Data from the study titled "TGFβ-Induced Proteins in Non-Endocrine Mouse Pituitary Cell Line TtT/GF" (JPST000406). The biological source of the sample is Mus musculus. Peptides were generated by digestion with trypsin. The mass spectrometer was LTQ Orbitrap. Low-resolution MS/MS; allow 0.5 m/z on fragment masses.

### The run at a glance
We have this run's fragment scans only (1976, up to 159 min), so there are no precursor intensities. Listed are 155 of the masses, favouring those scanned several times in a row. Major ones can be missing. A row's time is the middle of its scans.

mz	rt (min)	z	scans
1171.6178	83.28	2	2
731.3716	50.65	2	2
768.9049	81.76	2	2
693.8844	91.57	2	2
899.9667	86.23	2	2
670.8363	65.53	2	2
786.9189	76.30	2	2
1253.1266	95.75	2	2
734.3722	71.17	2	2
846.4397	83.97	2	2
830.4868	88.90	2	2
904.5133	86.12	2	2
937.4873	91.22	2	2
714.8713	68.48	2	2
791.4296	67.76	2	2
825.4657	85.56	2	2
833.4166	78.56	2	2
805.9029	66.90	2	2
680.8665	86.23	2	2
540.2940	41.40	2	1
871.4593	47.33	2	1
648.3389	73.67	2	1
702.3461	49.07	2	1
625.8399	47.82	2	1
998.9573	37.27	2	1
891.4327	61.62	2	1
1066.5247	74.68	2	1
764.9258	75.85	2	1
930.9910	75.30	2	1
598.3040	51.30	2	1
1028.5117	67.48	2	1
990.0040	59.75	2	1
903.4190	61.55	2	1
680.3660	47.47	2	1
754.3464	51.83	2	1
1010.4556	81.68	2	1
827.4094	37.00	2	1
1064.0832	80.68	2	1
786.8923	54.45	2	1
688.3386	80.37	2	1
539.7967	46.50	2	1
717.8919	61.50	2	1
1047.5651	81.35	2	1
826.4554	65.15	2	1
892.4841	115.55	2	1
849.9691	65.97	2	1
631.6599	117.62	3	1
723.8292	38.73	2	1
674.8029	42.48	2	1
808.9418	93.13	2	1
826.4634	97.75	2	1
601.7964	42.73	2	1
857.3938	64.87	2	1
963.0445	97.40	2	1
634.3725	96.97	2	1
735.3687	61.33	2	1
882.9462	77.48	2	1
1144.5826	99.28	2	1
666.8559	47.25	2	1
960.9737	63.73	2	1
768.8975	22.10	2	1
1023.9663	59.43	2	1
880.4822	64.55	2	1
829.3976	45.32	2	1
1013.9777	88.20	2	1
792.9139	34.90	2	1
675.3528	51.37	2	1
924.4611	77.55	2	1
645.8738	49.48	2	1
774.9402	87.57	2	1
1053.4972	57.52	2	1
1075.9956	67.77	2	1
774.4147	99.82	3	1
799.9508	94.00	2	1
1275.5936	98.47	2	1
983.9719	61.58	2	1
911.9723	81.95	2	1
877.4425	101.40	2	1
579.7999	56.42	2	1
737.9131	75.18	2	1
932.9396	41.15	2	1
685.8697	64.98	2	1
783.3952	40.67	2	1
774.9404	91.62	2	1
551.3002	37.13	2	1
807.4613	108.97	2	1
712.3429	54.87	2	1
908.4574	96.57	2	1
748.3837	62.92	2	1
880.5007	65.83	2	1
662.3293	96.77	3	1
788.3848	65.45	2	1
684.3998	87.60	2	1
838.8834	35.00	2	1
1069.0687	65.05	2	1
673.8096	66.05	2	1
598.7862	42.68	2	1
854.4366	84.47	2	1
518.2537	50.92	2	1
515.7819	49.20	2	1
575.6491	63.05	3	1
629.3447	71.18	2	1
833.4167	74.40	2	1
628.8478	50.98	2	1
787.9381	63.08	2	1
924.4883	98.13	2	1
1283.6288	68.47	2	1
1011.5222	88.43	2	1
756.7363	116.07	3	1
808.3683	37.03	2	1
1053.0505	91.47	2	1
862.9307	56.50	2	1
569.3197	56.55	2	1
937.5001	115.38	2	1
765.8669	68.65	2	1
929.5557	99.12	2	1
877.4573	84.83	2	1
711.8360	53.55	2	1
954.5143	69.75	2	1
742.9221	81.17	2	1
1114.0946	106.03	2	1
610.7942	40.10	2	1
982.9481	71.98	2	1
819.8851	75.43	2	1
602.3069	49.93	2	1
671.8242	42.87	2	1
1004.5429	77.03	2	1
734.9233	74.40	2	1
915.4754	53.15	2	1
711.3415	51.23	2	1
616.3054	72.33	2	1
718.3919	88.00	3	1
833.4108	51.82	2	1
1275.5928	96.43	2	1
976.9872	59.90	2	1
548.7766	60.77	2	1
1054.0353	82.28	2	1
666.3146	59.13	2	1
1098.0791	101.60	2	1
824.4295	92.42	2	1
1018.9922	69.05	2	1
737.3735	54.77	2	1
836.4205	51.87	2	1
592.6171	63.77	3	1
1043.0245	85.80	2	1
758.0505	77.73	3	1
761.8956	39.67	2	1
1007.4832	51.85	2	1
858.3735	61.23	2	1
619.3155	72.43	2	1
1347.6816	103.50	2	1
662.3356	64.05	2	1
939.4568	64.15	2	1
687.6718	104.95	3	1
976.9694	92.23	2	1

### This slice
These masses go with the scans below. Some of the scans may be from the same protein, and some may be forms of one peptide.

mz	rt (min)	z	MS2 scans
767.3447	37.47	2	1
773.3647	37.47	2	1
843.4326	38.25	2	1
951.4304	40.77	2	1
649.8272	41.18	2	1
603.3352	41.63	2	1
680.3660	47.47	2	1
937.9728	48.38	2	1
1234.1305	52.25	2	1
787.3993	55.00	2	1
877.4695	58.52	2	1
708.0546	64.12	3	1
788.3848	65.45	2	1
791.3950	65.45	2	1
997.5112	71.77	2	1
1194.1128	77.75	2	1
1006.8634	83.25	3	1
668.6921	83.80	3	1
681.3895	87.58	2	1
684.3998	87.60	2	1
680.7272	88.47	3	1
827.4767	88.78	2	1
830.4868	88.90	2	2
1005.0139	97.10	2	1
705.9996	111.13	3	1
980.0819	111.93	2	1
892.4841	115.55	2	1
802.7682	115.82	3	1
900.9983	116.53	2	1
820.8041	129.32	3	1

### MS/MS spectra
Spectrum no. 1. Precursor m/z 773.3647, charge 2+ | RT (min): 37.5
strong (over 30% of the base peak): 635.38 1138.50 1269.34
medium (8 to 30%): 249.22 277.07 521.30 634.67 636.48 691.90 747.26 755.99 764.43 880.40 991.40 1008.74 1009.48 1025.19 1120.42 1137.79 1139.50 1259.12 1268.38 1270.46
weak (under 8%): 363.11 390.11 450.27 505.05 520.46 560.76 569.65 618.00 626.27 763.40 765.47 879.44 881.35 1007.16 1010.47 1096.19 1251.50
Proposed peptides: {"YLMEEDEDAYK(+6.02)K(+6.02)": "99%"}
Source protein: Large ribosomal subunit protein uL18 (Rpl5, P47962)
Labelled peaks: 450.27 = y3, 521.30 = y4, 880.40 = y7, 1009.48 = y8, 1138.50 = y9, 569.65 = y9^2+, 1269.34 = y10, 635.38 = y10^2+, 691.90 = y11^2+, 277.07 = b2, 1025.19 = b8, 747.26 = y6-H2O, 991.40 = y8-H2O, 1120.42 = y9-H2O, 560.76 = y9-H2O^2+, 1251.50 = y10-H2O, 626.27 = y10-H2O^2+, 390.11 = b3-H2O, 763.40 = b6-H2O, 249.22 = a2, 764.43 = parent-H2O^2+, 881.35 = y7 M+1, 1010.47 = y8 M+1, 1139.50 = y9 M+1, 1270.46 = y10 M+1

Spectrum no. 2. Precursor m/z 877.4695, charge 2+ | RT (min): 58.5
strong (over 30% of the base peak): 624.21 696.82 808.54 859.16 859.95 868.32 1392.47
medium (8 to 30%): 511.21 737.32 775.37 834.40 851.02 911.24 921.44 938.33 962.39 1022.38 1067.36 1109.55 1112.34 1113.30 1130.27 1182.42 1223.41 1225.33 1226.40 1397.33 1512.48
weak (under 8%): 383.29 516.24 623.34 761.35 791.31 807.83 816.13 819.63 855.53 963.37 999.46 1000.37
Proposed peptides: {"QLDSSNSTIAILQTEK(+6.02)": "99%"}
Source protein: General vesicular transport factor p115 (Uso1, Q9Z1Z0)
Labelled peaks: 383.29 = y3, 511.21 = y4, 624.21 = y5, 737.32 = y6, 808.54 = y7, 921.44 = y8, 1022.38 = y9, 1109.55 = y10, 1223.41 = y11, 1397.33 = y13, 1512.48 = y14, 1130.27 = b11, 791.31 = y7-NH3, 816.13 = b8-NH3, 999.46 = b10-H2O, 1112.34 = b11-H2O, 1225.33 = b12-H2O, 868.32 = parent-H2O^2+, 1226.40 = b12-H2O M+1

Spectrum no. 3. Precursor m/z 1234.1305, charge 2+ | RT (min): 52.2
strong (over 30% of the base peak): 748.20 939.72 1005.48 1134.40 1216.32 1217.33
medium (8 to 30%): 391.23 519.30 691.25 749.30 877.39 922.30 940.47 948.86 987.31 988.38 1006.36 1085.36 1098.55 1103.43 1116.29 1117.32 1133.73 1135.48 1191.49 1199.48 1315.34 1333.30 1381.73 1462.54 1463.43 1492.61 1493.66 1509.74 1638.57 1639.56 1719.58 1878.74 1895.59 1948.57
Proposed peptides: {"SLAGQDQEEQK(+6.02)LEQETQQPLR(+6.02)": "99%"}
Source protein: Nestin (Nes, Q6P5H2)
Labelled peaks: 391.23 = y3, 519.30 = y4, 748.20 = y6, 877.39 = y7, 1005.48 = y8, 1134.40 = y9, 1381.73 = y11, 691.25 = y11^2+, 1509.74 = y12, 1638.57 = y13, 1895.59 = y15, 948.86 = y15^2+, 1098.55 = y18^2+, 1333.30 = b12, 1462.54 = b13, 1719.58 = b15, 1948.57 = b17, 987.31 = y8-H2O, 988.38 = y8-NH3, 1117.32 = y9-NH3, 1492.61 = y12-NH3, 1878.74 = y15-NH3, 940.47 = b9-H2O, 1315.34 = b12-H2O, 749.30 = y6 M+1, 1006.36 = y8 M+1, 1135.48 = y9 M+1, 1463.43 = b13 M+1, 1493.66 = y12-NH3 M+1, 1639.56 = y13 M+1

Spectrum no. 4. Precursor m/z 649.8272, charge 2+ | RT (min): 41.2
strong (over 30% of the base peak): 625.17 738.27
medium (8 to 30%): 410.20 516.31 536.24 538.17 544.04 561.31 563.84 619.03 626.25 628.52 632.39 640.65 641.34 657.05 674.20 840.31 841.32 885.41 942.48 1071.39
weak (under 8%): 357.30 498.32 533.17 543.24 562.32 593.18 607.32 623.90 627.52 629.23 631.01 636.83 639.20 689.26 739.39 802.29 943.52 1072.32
Proposed peptides: {"LNEGFISQNDR(+6.02)": "99%"}
Source protein: Inositol 1,4,5-trisphosphate-gated calcium channel ITPR3 (Itpr3, P70227)
Labelled peaks: 410.20 = y3, 538.17 = y4, 625.17 = y5, 738.27 = y6, 885.41 = y7, 942.48 = y8, 1071.39 = y9, 536.24 = y9^2+, 593.18 = y10^2+, 561.31 = b5, 674.20 = b6, 607.32 = y5-H2O, 543.24 = b5-H2O, 533.17 = a5, 640.65 = parent-H2O^2+, 562.32 = b5 M+1, 626.25 = y5 M+1, 739.39 = y6 M+1, 943.52 = y8 M+1, 1072.32 = y9 M+1

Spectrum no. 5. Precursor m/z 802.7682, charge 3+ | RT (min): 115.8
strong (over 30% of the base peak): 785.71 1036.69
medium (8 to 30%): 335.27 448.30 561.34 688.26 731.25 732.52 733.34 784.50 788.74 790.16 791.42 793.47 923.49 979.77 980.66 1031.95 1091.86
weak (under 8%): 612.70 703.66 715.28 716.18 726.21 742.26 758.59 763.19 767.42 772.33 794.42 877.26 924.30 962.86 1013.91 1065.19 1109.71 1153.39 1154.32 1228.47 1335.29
Proposed peptides: {"VMIPQDEYPEINFVGLLIGPR(+6.02)": "90%"}
Source protein: Splicing factor 1 (Sf1, Q64213)
Labelled peaks: 335.27 = y3, 448.30 = y4, 561.34 = y5, 731.25 = y7, 1091.86 = y10, 716.18 = y13^2+, 1031.95 = y18^2+, 715.28 = b12^2+, 923.49 = b16^2+, 979.77 = b17^2+, 1036.69 = b18^2+, 1065.19 = b19^2+, 788.74 = b13^2+ or y14-H2O^2+

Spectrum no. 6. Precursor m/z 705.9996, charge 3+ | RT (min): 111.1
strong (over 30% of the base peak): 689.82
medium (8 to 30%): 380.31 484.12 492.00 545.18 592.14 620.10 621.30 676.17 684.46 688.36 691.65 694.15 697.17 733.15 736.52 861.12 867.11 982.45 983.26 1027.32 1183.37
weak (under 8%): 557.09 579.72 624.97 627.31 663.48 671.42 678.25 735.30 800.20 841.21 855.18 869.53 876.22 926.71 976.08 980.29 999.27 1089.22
Proposed peptides: {"C(+57.02)C(+57.02)LWIQDLC(+57.02)MDLQNLK(+6.02)": "99%"}
Source protein: Adenylosuccinate lyase (Adsl, P54822)
Labelled peaks: 380.31 = y3, 736.52 = y6, 867.11 = y7, 1027.32 = y8, 620.10 = b4, 733.15 = b5, 861.12 = b6, 976.08 = b7, 1089.22 = b8, 545.18 = b8^2+, 624.97 = b9^2+, 982.45 = b15^2+, 592.14 = a4

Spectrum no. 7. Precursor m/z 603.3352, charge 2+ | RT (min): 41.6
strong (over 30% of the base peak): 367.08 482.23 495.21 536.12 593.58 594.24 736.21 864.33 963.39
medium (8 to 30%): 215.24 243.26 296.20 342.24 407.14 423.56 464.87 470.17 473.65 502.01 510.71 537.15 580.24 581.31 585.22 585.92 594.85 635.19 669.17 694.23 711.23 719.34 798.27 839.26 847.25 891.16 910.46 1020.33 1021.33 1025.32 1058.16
Proposed peptides: {"LEVQQLQADR(+6.02)": "99%"}
Source protein: Nestin (Nes, Q6P5H2)
Labelled peaks: 296.20 = y2, 367.08 = y3, 495.21 = y4, 736.21 = y6, 864.33 = y7, 963.39 = y8, 482.23 = y8^2+, 342.24 = b3, 470.17 = b4, 711.23 = b6, 839.26 = b7, 910.46 = b8, 1025.32 = b9, 719.34 = y6-NH3, 847.25 = y7-NH3, 580.24 = b5-H2O, 581.31 = b5-NH3, 694.23 = b6-NH3, 594.24 = parent-H2O^2+

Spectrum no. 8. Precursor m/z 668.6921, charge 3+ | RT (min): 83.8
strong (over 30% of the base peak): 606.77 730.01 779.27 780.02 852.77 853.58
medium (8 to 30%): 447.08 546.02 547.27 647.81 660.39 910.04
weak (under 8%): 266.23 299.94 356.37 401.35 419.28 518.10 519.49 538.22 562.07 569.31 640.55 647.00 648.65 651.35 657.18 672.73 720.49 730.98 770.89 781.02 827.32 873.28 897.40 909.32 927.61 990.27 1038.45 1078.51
Proposed peptides: {"ADIFVDPVLHTAC(+57.02)ALDIK(+6.02)": "99%"}
Source protein: Golgi apparatus protein 1 (Glg1, Q61543)
Labelled peaks: 266.23 = y2, 897.40 = y8, 730.01 = y13^2+, 779.27 = y14^2+, 852.77 = y15^2+, 909.32 = y16^2+, 606.77 = y16^3+, 299.94 = b3, 447.08 = b4, 546.02 = b5, 720.49 = b13^2+, 547.27 = y5-H2O

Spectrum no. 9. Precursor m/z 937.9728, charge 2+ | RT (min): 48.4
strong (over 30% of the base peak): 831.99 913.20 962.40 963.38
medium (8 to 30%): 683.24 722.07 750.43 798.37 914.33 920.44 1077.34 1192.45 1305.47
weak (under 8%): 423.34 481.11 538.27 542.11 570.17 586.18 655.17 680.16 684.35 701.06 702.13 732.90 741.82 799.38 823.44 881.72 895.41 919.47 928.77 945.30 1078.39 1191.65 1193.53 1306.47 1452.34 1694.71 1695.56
Proposed peptides: {"IVYGHLDDPANQEIER(+6.02)": "99%"}
Source protein: Aconitate hydratase, mitochondrial (Aco2, Q99KI0)
Labelled peaks: 680.16 = y5, 962.40 = y8, 1077.34 = y9, 1192.45 = y10, 1305.47 = y11, 722.07 = y12^2+, 750.43 = y13^2+, 831.99 = y14^2+, 570.17 = b5, 683.24 = b6, 798.37 = b7, 913.20 = b8, 1694.71 = b15, 945.30 = y8-NH3, 895.41 = b8-H2O, 542.11 = a5, 655.17 = a6, 928.77 = parent-H2O^2+, 684.35 = b6 M+1, 799.38 = b7 M+1, 914.33 = b8 M+1, 963.38 = y8 M+1, 1078.39 = y9 M+1, 1193.53 = y10 M+1, 1695.56 = b15 M+1

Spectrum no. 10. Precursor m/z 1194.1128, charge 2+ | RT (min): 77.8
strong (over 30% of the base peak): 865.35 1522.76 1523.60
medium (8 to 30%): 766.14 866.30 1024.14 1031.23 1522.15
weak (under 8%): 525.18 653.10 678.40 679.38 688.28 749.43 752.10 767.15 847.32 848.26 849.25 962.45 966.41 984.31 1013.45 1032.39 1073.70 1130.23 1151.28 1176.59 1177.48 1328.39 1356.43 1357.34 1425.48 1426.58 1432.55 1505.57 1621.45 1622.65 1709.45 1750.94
Proposed peptides: {"GAIVPAQEVPPPTVPMDYSWAR(+6.02)": "99%"}
Source protein: ATP-citrate synthase (Acly, Q91V92)
Labelled peaks: 525.18 = y4, 688.28 = y5, 1031.23 = y8, 1130.23 = y9, 1328.39 = y11, 1425.48 = y12, 1522.76 = y13, 1621.45 = y14, 1024.14 = y18^2+, 766.14 = b8, 865.35 = b9, 962.45 = b10, 1356.43 = b14, 1505.57 = y13-NH3, 847.32 = b9-H2O, 848.26 = b9-NH3, 767.15 = b8 M+1, 849.25 = b9-NH3 M+1, 866.30 = b9 M+1, 1032.39 = y8 M+1, 1426.58 = y12 M+1, 1523.60 = y13 M+1, 1622.65 = y14 M+1

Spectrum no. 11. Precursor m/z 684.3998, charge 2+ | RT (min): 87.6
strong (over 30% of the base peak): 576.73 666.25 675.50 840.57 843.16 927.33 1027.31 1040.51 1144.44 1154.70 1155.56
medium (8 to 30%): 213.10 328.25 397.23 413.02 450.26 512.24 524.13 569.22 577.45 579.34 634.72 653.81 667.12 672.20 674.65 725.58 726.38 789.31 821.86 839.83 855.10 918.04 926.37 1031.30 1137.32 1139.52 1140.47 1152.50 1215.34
Proposed peptides: {"VLDLSNFEILAK(+6.02)": "99%"}
Source protein: Dual E2 ubiquitin-conjugating enzyme/E3 ubiquitin-protein ligase BIRC6 (Birc6, O88738)
Labelled peaks: 450.26 = y4, 579.34 = y5, 726.38 = y6, 840.57 = y7, 927.33 = y8, 1040.51 = y9, 1155.56 = y10, 634.72 = y11^2+, 213.10 = b2, 328.25 = b3, 789.31 = b7, 1031.30 = b9, 1144.44 = b10, 1215.34 = b11, 675.50 = parent-H2O^2+

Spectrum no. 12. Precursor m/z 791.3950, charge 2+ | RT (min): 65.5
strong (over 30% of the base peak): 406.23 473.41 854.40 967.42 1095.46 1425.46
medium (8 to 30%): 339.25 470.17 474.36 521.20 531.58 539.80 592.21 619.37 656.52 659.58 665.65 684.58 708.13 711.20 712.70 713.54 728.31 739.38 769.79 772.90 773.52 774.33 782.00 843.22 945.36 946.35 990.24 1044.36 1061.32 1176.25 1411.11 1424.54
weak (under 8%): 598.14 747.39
Proposed peptides: {"AMGNLQIDFADPQR(+6.02)": "99%"}
Source protein: Guanine nucleotide-binding protein G(i) subunit alpha-2 (Gnai2, P08752)
Labelled peaks: 406.23 = y3, 521.20 = y4, 592.21 = y5, 739.38 = y6, 854.40 = y7, 967.42 = y8, 1095.46 = y9, 728.31 = b7, 843.22 = b8, 990.24 = b9, 1061.32 = b10, 1176.25 = b11, 470.17 = b5-NH3, 598.14 = b6-NH3, 711.20 = b7-NH3, 1044.36 = b10-NH3

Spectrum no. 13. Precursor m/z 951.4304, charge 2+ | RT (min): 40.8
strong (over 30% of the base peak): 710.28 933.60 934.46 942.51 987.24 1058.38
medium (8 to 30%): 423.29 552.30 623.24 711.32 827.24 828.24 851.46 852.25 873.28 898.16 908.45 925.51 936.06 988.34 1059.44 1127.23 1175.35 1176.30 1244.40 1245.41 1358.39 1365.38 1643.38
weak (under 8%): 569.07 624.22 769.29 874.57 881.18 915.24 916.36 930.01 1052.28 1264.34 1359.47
Proposed peptides: {"QASEQNWANYSAEQNR(+6.02)": "99%"}
Source protein: Gap junction alpha-1 protein (Gja1, P23242)
Labelled peaks: 423.29 = y3, 552.30 = y4, 623.24 = y5, 710.28 = y6, 873.28 = y7, 987.24 = y8, 1058.38 = y9, 1244.40 = y10, 1358.39 = y11, 915.24 = b8, 827.24 = b7-NH3, 898.16 = b8-NH3, 1175.35 = b10-NH3, 942.51 = parent-H2O^2+, 624.22 = y5 M+1, 711.32 = y6 M+1, 828.24 = b7-NH3 M+1, 988.34 = y8 M+1, 1059.44 = y9 M+1, 1176.30 = b10-NH3 M+1, 1245.41 = y10 M+1, 1359.47 = y11 M+1

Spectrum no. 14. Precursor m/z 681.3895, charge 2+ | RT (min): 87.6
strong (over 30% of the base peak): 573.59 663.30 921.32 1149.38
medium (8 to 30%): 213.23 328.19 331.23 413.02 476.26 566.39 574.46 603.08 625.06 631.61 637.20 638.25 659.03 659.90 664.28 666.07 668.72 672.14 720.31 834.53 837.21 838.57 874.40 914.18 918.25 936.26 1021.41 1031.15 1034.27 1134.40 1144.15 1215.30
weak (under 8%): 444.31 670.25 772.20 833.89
Relative to scan 11, this peptide measures about 6.02 Da lighter. Shared peaks include scan 11's b3, b9 and b11. Shifted by that mass: that scan's y4 to 444.31, y6 to 720.31, y8 to 921.32, y9 to 1034.27, y10 to 1149.38.
Proposed peptides: {"VLDLSNFEILAK": "99%"}
Source protein: Dual E2 ubiquitin-conjugating enzyme/E3 ubiquitin-protein ligase BIRC6 (Birc6, O88738)
Labelled peaks: 331.23 = y3, 444.31 = y4, 720.31 = y6, 921.32 = y8, 1034.27 = y9, 1149.38 = y10, 631.61 = y11^2+, 328.19 = b3, 918.25 = b8, 1031.15 = b9, 1215.30 = b11, 625.06 = b6-NH3, 772.20 = b7-NH3, 413.02 = a4, 672.14 = parent-H2O^2+

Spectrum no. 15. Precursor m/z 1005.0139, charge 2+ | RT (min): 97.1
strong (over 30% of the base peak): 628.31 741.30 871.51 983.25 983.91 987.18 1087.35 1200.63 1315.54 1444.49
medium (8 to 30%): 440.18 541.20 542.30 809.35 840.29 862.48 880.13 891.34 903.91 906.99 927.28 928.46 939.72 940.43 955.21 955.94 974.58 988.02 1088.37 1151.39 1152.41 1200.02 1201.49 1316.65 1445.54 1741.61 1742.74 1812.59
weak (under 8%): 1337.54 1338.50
Proposed peptides: {"VPAPSIEDIC(+57.02)SVLSTVC(+57.02)R(+6.02)": "99%"}
Source protein: Replication factor C subunit 3 (Rfc3, Q8R323)
Labelled peaks: 440.18 = y3, 541.20 = y4, 628.31 = y5, 741.30 = y6, 840.29 = y7, 927.28 = y8, 1087.35 = y9, 1200.63 = y10, 1315.54 = y11, 1444.49 = y12, 1741.61 = y15, 871.51 = y15^2+, 1812.59 = y16, 906.99 = y16^2+, 955.94 = y17^2+, 809.35 = b8, 862.48 = y15-H2O^2+, 1151.39 = b11-H2O, 928.46 = y8 M+1, 1088.37 = y9 M+1, 1152.41 = b11-H2O M+1, 1201.49 = y10 M+1, 1316.65 = y11 M+1, 1445.54 = y12 M+1, 1742.74 = y15 M+1

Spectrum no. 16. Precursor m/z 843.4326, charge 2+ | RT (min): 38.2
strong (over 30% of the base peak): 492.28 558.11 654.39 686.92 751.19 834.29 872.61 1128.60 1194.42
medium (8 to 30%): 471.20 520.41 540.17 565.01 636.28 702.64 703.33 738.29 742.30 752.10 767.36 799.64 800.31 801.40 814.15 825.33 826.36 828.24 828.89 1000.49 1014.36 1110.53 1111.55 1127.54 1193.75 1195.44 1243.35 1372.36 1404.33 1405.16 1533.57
Proposed peptides: {"SPEEDQQAFR(+6.02)PLEK(+6.02)": "99%"}
Source protein: Nestin (Nes, Q6P5H2)
Labelled peaks: 492.28 = y4, 654.39 = y5, 801.40 = y6, 872.61 = y7, 1000.49 = y8, 1128.60 = y9, 565.01 = y9^2+, 1243.35 = y10, 686.92 = y11^2+, 751.19 = y12^2+, 558.11 = b5, 814.15 = b7, 1194.42 = b10, 1533.57 = b13, 767.36 = b13^2+, 636.28 = y5-H2O, 1110.53 = y9-H2O, 1111.55 = y9-NH3, 540.17 = b5-H2O, 1014.36 = b9-H2O, 834.29 = parent-H2O^2+, 1195.44 = b10 M+1

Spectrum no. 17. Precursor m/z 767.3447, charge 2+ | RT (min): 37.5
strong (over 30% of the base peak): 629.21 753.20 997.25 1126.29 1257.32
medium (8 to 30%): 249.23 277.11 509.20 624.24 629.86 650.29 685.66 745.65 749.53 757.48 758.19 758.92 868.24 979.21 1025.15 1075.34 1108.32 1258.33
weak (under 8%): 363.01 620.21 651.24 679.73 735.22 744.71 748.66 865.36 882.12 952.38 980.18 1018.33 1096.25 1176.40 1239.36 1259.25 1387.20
Against scan 1, the neutral mass is about 12.04 Da lighter. Shared peaks include scan 1's b2 and b8. Moved by the same mass: that scan's y4 to 509.20, y7 to 868.24, y8 to 997.25, y9 to 1126.29, y10 to 1257.32.
Proposed peptides: {"YLMEEDEDAYKK": "99%"}
Source protein: Large ribosomal subunit protein uL18 (Rpl5, P47962)
Labelled peaks: 509.20 = y4, 624.24 = y5, 753.20 = y6, 868.24 = y7, 997.25 = y8, 1126.29 = y9, 1257.32 = y10, 629.21 = y10^2+, 685.66 = y11^2+, 277.11 = b2, 1025.15 = b8, 1096.25 = b9, 1387.20 = b11, 735.22 = y6-H2O, 979.21 = y8-H2O, 1108.32 = y9-H2O, 1239.36 = y10-H2O, 620.21 = y10-H2O^2+, 249.23 = a2, 882.12 = a7, 758.19 = parent-H2O^2+, 1258.33 = y10 M+1

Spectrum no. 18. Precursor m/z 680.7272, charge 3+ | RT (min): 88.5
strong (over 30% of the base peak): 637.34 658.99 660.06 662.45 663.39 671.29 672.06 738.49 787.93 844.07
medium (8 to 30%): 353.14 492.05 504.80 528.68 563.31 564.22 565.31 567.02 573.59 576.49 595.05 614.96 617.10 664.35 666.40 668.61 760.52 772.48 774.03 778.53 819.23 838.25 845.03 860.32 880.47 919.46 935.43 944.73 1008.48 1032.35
Proposed peptides: {"K(+6.02)LELSDNIISGGLEVLAEK(+6.02)": "70%"}
Source protein: Acidic leucine-rich nuclear phosphoprotein 32 family member E (Anp32e, P97822), if the peptide is right
Labelled peaks: 353.14 = y3, 565.31 = y5, 1008.48 = y10, 504.80 = y10^2+, 919.46 = b8, 1032.35 = b9, 738.49 = b14^2+, 787.93 = b15^2+, 880.47 = b17^2+, 935.43 = b18-H2O^2+, 944.73 = b18^2+ or y18-H2O^2+

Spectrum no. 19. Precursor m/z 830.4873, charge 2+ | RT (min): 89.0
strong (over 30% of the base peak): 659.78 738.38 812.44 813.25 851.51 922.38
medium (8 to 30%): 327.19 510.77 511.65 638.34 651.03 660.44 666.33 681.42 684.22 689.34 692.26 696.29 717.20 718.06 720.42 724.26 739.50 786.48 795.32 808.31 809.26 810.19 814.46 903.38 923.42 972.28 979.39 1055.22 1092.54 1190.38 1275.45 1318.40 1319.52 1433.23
Proposed peptides: {"ILDPEGLALGAVIASSK(+6.02)": "99%"}
Source protein: pre-rRNA 2'-O-ribose RNA methyltransferase FTSJ3 (Ftsj3, Q9DBE9)
Labelled peaks: 327.19 = y3, 681.42 = y7, 851.51 = y9, 922.38 = y10, 1092.54 = y12, 659.78 = y14^2+, 809.26 = b8, 979.39 = b10, 651.03 = y14-H2O^2+, 720.42 = b7-H2O or y8-H2O, 738.38 = y8 or b7, 810.19 = b8 M+1, 923.42 = y10 M+1

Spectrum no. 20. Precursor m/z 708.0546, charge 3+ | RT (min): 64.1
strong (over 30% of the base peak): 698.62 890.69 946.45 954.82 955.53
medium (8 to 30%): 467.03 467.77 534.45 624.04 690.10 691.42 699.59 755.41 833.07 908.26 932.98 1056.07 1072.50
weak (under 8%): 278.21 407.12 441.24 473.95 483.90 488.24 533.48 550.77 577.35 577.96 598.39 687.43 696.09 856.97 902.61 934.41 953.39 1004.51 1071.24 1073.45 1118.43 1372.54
Proposed peptides: {"TLENGVLELSK(+6.02)PLGEEEPR(+6.02)": "99%"}
Source protein: Nestin (Nes, Q6P5H2)
Labelled peaks: 278.21 = y2, 407.12 = y3, 467.03 = y8^2+, 577.35 = y10^2+, 698.62 = y12^2+, 755.41 = y13^2+, 833.07 = y15^2+, 954.82 = y17^2+, 441.24 = b4-NH3

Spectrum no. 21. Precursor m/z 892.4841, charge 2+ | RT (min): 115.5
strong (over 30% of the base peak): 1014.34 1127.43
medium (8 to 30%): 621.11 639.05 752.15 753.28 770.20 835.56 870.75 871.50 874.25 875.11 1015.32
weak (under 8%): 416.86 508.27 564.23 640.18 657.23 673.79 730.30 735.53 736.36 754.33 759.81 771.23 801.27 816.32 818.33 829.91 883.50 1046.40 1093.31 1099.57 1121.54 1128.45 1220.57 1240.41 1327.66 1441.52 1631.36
Proposed peptides: {"ENVNSLLPVFEEFLK(+6.02)": "99%"}
Source protein: Stalled ribosome sensor GCN1 (Gcn1, E9PVA8)
Labelled peaks: 818.33 = y6, 1014.34 = y8, 1127.43 = y9, 564.23 = y9^2+, 1240.41 = y10, 621.11 = y10^2+, 1327.66 = y11, 1441.52 = y12, 657.23 = b6, 770.20 = b7, 801.27 = y6-NH3, 639.05 = b6-H2O, 752.15 = b7-H2O, 753.28 = b7-NH3, 883.50 = parent-H2O^2+, 754.33 = b7-NH3 M+1, 771.23 = b7 M+1, 1015.32 = y8 M+1, 1128.45 = y9 M+1

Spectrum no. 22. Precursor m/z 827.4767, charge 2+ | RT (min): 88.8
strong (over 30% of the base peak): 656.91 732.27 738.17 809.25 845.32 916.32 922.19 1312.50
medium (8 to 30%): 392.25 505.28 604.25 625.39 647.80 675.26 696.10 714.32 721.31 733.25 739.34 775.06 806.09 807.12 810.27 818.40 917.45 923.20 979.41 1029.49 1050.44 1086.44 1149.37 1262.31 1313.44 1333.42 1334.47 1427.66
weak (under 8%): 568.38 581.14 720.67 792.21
Relative to scan 19, this peptide measures about 6.02 Da lighter. The peaks in common include that scan's b8 and b10. Moved by the same mass, divided by the ion's charge: that scan's y7 to 675.26, y9 to 845.32, y10 to 916.32, y12 to 1086.44, y14^2+ to 656.91.
Proposed peptides: {"ILDPEGLALGAVIASSK": "99%"}
Source protein: pre-rRNA 2'-O-ribose RNA methyltransferase FTSJ3 (Ftsj3, Q9DBE9)
Labelled peaks: 505.28 = y5, 604.25 = y6, 675.26 = y7, 732.27 = y8, 845.32 = y9, 916.32 = y10, 1029.49 = y11, 1086.44 = y12, 1312.50 = y14, 656.91 = y14^2+, 1427.66 = y15, 738.17 = b7, 809.25 = b8, 922.19 = b9, 979.41 = b10, 1050.44 = b11, 1149.37 = b12, 647.80 = y14-H2O^2+, 792.21 = b8-NH3, 714.32 = y15^2+ or y8-H2O, 818.40 = parent-H2O^2+, 733.25 = y8 M+1, 739.34 = b7 M+1, 810.27 = b8 M+1, 917.45 = y10 M+1, 923.20 = b9 M+1, 1313.44 = y14 M+1

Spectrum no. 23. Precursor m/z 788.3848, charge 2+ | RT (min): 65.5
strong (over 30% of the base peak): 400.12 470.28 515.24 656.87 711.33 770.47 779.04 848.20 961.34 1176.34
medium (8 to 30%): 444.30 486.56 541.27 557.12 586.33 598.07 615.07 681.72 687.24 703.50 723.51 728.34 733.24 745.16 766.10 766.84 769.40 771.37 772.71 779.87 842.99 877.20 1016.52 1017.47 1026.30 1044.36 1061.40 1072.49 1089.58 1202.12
Compared with scan 12, the neutral mass is about 6.02 Da lighter. Recurring here: that scan's b7, b10 and b11. Shifted by that mass: scan 12's y3 to 400.12, y4 to 515.24, y5 to 586.33, y6 to 733.24, y7 to 848.20.
Proposed peptides: {"AMGNLQIDFADPQR": "99%"}
Source protein: Guanine nucleotide-binding protein G(i) subunit alpha-2 (Gnai2, P08752)
Labelled peaks: 400.12 = y3, 515.24 = y4, 586.33 = y5, 733.24 = y6, 848.20 = y7, 961.34 = y8, 1089.58 = y9, 687.24 = y12^2+, 615.07 = b6, 728.34 = b7, 1061.40 = b10, 1176.34 = b11, 1072.49 = y9-NH3, 598.07 = b6-NH3, 1044.36 = b10-NH3, 779.04 = parent-H2O^2+

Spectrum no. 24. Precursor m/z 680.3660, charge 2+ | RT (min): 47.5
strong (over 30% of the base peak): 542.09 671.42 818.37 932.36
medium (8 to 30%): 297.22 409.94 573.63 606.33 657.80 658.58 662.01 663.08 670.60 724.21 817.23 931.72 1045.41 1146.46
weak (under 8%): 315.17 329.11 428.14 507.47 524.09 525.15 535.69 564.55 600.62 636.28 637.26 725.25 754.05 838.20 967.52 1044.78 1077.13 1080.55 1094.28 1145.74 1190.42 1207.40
Proposed peptides: {"NVTLNPDPNEIK(+6.02)": "99%"}
Source protein: Isopentenyl-diphosphate Delta-isomerase 1 (Idi1, P58044)
Labelled peaks: 606.33 = y5, 818.37 = y7, 932.36 = y8, 1045.41 = y9, 1146.46 = y10, 573.63 = y10^2+, 315.17 = b3, 428.14 = b4, 542.09 = b5, 754.05 = b7, 1094.28 = b10, 1207.40 = b11, 297.22 = b3-H2O, 524.09 = b5-H2O, 525.15 = b5-NH3, 1190.42 = b11-NH3, 409.94 = b4-H2O or y7^2+, 671.42 = parent-H2O^2+

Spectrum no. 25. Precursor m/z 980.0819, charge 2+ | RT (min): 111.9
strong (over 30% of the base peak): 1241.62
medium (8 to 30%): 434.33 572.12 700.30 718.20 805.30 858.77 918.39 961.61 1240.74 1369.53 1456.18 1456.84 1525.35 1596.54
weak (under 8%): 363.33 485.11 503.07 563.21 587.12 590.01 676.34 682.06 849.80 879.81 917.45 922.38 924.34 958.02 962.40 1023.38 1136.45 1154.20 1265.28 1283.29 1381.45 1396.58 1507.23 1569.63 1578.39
Proposed peptides: {"EIFLSQPILLELEAPLK(+6.02)": "99%"}
Source protein: Serine/threonine-protein phosphatase PP1-alpha catalytic subunit (Ppp1ca, P62137) (or a close relative)
Labelled peaks: 363.33 = y3, 434.33 = y4, 563.21 = y5, 676.34 = y6, 805.30 = y7, 918.39 = y8, 1241.62 = y11, 1369.53 = y12, 1456.84 = y13, 1569.63 = y14, 858.77 = y15^2+, 503.07 = b4, 590.01 = b5, 718.20 = b6, 1396.58 = b12, 1596.54 = b14, 849.80 = y15-H2O^2+, 485.11 = b4-H2O, 572.12 = b5-H2O, 700.30 = b6-H2O, 1023.38 = b9-H2O, 1136.45 = b10-H2O

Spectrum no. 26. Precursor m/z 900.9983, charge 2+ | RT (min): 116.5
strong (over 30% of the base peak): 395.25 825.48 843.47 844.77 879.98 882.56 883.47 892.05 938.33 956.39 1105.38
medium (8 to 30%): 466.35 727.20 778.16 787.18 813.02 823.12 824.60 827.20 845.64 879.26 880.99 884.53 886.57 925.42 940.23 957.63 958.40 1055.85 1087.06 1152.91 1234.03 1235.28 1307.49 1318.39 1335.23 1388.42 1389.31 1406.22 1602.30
Proposed peptides: {"TVM(+15.99)DLAVVLFETATLR(+6.02)": "40%"}
Source protein: Endoplasmin (Hsp90b1, P08113), if the peptide is right
Labelled peaks: 395.25 = y3, 466.35 = y4, 843.47 = y7, 956.39 = y8, 1055.85 = y9, 958.40 = b9, 1105.38 = b10, 825.48 = y7-H2O, 892.05 = parent-H2O^2+

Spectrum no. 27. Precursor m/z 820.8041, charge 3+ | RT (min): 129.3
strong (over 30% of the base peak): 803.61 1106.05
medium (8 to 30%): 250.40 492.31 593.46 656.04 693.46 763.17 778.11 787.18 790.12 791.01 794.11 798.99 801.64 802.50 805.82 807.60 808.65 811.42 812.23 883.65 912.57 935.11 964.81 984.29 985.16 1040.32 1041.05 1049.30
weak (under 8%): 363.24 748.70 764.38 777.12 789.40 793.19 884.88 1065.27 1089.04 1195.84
Proposed peptides: {"TALLDAAGVASLLTTAEAVVTEIPK(+6.02)": "90%"}
Source protein: 60 kDa heat shock protein, mitochondrial (Hspd1, P63038)
Labelled peaks: 250.40 = y2, 363.24 = y3, 492.31 = y4, 593.46 = y5, 789.40 = y15^2+, 883.65 = b10, 985.16 = b21^2+, 1106.05 = b23^2+

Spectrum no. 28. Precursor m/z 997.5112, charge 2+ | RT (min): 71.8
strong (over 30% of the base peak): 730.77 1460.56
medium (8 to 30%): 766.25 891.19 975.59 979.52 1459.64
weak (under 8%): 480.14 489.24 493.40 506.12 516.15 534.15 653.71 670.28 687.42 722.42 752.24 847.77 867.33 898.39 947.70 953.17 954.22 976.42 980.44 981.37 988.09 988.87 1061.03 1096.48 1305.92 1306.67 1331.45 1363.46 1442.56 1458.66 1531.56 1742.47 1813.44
Proposed peptides: {"VLSYAPGPLDNDMQQLAR(+6.02)": "99%"}
Source protein: Sepiapterin reductase (Spr, Q64105)
Labelled peaks: 493.40 = y4, 752.24 = y6, 867.33 = y7, 981.37 = y8, 1096.48 = y9, 1306.67 = y11, 653.71 = y11^2+, 1363.46 = y12, 1460.56 = y13, 730.77 = y13^2+, 1531.56 = y14, 766.25 = y14^2+, 847.77 = y15^2+, 891.19 = y16^2+, 947.70 = y17^2+, 534.15 = b5, 898.39 = b9, 1742.47 = b16, 1442.56 = y13-H2O, 516.15 = b5-H2O, 670.28 = b7-H2O, 506.12 = a5

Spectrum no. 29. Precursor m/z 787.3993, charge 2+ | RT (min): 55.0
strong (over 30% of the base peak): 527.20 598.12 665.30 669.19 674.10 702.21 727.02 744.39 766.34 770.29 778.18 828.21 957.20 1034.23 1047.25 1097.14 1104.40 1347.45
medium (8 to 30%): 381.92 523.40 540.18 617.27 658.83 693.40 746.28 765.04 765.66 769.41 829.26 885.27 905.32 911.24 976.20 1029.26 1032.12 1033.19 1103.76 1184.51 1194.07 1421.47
Proposed peptides: {"VAEGIFETEAPGGYK(+6.02)": "99%"}
Source protein: Glyoxalase domain-containing protein 4 (Glod4, Q9CPV4)
Labelled peaks: 527.20 = y5, 598.12 = y6, 727.02 = y7, 828.21 = y8, 957.20 = y9, 1104.40 = y10, 702.21 = y13^2+, 617.27 = b6, 746.28 = b7, 976.20 = b9, 1047.25 = b10, 1421.47 = b14, 693.40 = y13-H2O^2+, 1029.26 = b10-H2O, 778.18 = parent-H2O^2+

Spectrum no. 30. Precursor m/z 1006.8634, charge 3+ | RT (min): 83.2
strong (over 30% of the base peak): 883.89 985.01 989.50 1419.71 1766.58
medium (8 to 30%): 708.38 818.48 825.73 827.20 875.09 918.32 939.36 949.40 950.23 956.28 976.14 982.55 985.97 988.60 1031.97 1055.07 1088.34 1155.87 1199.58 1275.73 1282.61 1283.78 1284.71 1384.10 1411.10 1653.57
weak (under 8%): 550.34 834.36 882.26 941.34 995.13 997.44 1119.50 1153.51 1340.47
Proposed peptides: {"VQNTSLEAIVQNASSDNQGIQLSAVQAAR(+6.02)": "90%"}
Source protein: Importin subunit alpha-3 (Kpna4, O35343)
Labelled peaks: 550.34 = y5, 708.38 = y7, 949.40 = y9, 1119.50 = y11, 825.73 = y16^2+, 918.32 = y18^2+, 982.55 = y19^2+, 1031.97 = y20^2+, 1088.34 = y21^2+, 956.28 = b9, 1155.87 = b22^2+, 1199.58 = b23^2+, 1284.71 = b25^2+, 1384.10 = b27^2+, 1419.71 = b28^2+, 939.36 = b9-NH3, 941.34 = b18-H2O^2+, 1275.73 = b25-H2O^2+, 1411.10 = b28-H2O^2+ or b28-NH3^2+, 950.23 = y9 M+1

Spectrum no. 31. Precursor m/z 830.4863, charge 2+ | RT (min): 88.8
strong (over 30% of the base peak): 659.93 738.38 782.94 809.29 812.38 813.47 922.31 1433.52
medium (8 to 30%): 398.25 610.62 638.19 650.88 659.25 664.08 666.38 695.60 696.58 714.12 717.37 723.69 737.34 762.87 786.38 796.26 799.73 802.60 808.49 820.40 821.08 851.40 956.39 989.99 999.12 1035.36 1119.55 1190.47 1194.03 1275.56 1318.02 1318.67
The same precursor as scan 19 and at about the same time. Recurring here: that scan's b8, y9 and y14^2+.
Proposed peptides: {"ILDPEGLALGAVIASSK(+6.02)": "99%"}
Source protein: pre-rRNA 2'-O-ribose RNA methyltransferase FTSJ3 (Ftsj3, Q9DBE9)
Labelled peaks: 398.25 = y4, 851.40 = y9, 1035.36 = y11, 1318.67 = y14, 659.93 = y14^2+, 1433.52 = y15, 717.37 = y15^2+, 809.29 = b8, 650.88 = y14-H2O^2+, 738.38 = y8 or b7, 922.31 = y10 or b9

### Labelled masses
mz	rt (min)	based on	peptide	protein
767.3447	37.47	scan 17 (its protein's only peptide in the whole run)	YLMEEDEDAYKK	Rpl5 (rests on one peptide)
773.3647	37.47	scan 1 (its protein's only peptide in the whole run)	YLMEEDEDAYK(+6.02)K(+6.02)	Rpl5 (rests on one peptide)
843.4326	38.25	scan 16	SPEEDQQAFR(+6.02)PLEK(+6.02)	Nes
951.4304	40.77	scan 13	QASEQNWANYSAEQNR(+6.02)	Gja1
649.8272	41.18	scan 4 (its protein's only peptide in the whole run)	LNEGFISQNDR(+6.02)	Itpr3 (rests on one peptide)
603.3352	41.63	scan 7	LEVQQLQADR(+6.02)	Nes
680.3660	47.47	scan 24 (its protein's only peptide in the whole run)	NVTLNPDPNEIK(+6.02)	Idi1 (rests on one peptide)
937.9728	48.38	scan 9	IVYGHLDDPANQEIER(+6.02)	Aco2
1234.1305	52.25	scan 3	SLAGQDQEEQK(+6.02)LEQETQQPLR(+6.02)	Nes
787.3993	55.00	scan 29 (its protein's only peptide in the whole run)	VAEGIFETEAPGGYK(+6.02)	Glod4 (rests on one peptide)
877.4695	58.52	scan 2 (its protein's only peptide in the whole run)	QLDSSNSTIAILQTEK(+6.02)	Uso1 (rests on one peptide)
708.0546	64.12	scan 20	TLENGVLELSK(+6.02)PLGEEEPR(+6.02)	Nes
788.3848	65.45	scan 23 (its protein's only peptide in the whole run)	AMGNLQIDFADPQR	Gnai2 (rests on one peptide)
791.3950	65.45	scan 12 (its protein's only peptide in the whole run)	AMGNLQIDFADPQR(+6.02)	Gnai2 (rests on one peptide)
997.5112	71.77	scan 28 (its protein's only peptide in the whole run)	VLSYAPGPLDNDMQQLAR(+6.02)	Spr (rests on one peptide)
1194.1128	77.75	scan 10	GAIVPAQEVPPPTVPMDYSWAR(+6.02)	Acly
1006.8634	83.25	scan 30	VQNTSLEAIVQNASSDNQGIQLSAVQAAR(+6.02)	Kpna4
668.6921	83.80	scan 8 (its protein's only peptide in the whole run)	ADIFVDPVLHTAC(+57.02)ALDIK(+6.02)	Glg1 (rests on one peptide)
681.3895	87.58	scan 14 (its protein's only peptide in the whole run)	VLDLSNFEILAK	Birc6 (rests on one peptide)
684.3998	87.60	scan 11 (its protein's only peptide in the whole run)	VLDLSNFEILAK(+6.02)	Birc6 (rests on one peptide)
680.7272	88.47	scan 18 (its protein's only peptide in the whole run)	K(+6.02)LELSDNIISGGLEVLAEK(+6.02) (uncertain)	Anp32e, if the peptide is right (rests on one peptide)
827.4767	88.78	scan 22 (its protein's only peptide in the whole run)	ILDPEGLALGAVIASSK	Ftsj3 (rests on one peptide)
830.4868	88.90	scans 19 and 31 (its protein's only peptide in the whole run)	ILDPEGLALGAVIASSK(+6.02)	Ftsj3 (rests on one peptide)
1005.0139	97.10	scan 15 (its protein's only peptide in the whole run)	VPAPSIEDIC(+57.02)SVLSTVC(+57.02)R(+6.02)	Rfc3 (rests on one peptide)
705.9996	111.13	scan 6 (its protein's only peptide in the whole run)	C(+57.02)C(+57.02)LWIQDLC(+57.02)MDLQNLK(+6.02)	Adsl (rests on one peptide)
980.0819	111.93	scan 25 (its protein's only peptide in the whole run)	EIFLSQPILLELEAPLK(+6.02)	Ppp1ca (or a close relative) (rests on one peptide)
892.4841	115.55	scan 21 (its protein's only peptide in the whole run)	ENVNSLLPVFEEFLK(+6.02)	Gcn1 (rests on one peptide)
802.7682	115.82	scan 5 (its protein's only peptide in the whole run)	VMIPQDEYPEINFVGLLIGPR(+6.02)	Sf1 (rests on one peptide)
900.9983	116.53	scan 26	TVM(+15.99)DLAVVLFETATLR(+6.02) (only a guess)	Hsp90b1, if the peptide is right
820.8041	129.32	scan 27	TALLDAAGVASLLTTAEAVVTEIPK(+6.02)	Hspd1

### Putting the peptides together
- Scans 3, 7, 16 and 20: 4 peptides of Nestin (Nes, Q6P5H2). These scans cover residues 224-233, 597-615, 688-701 and 1032-1052 of its 1864 residues.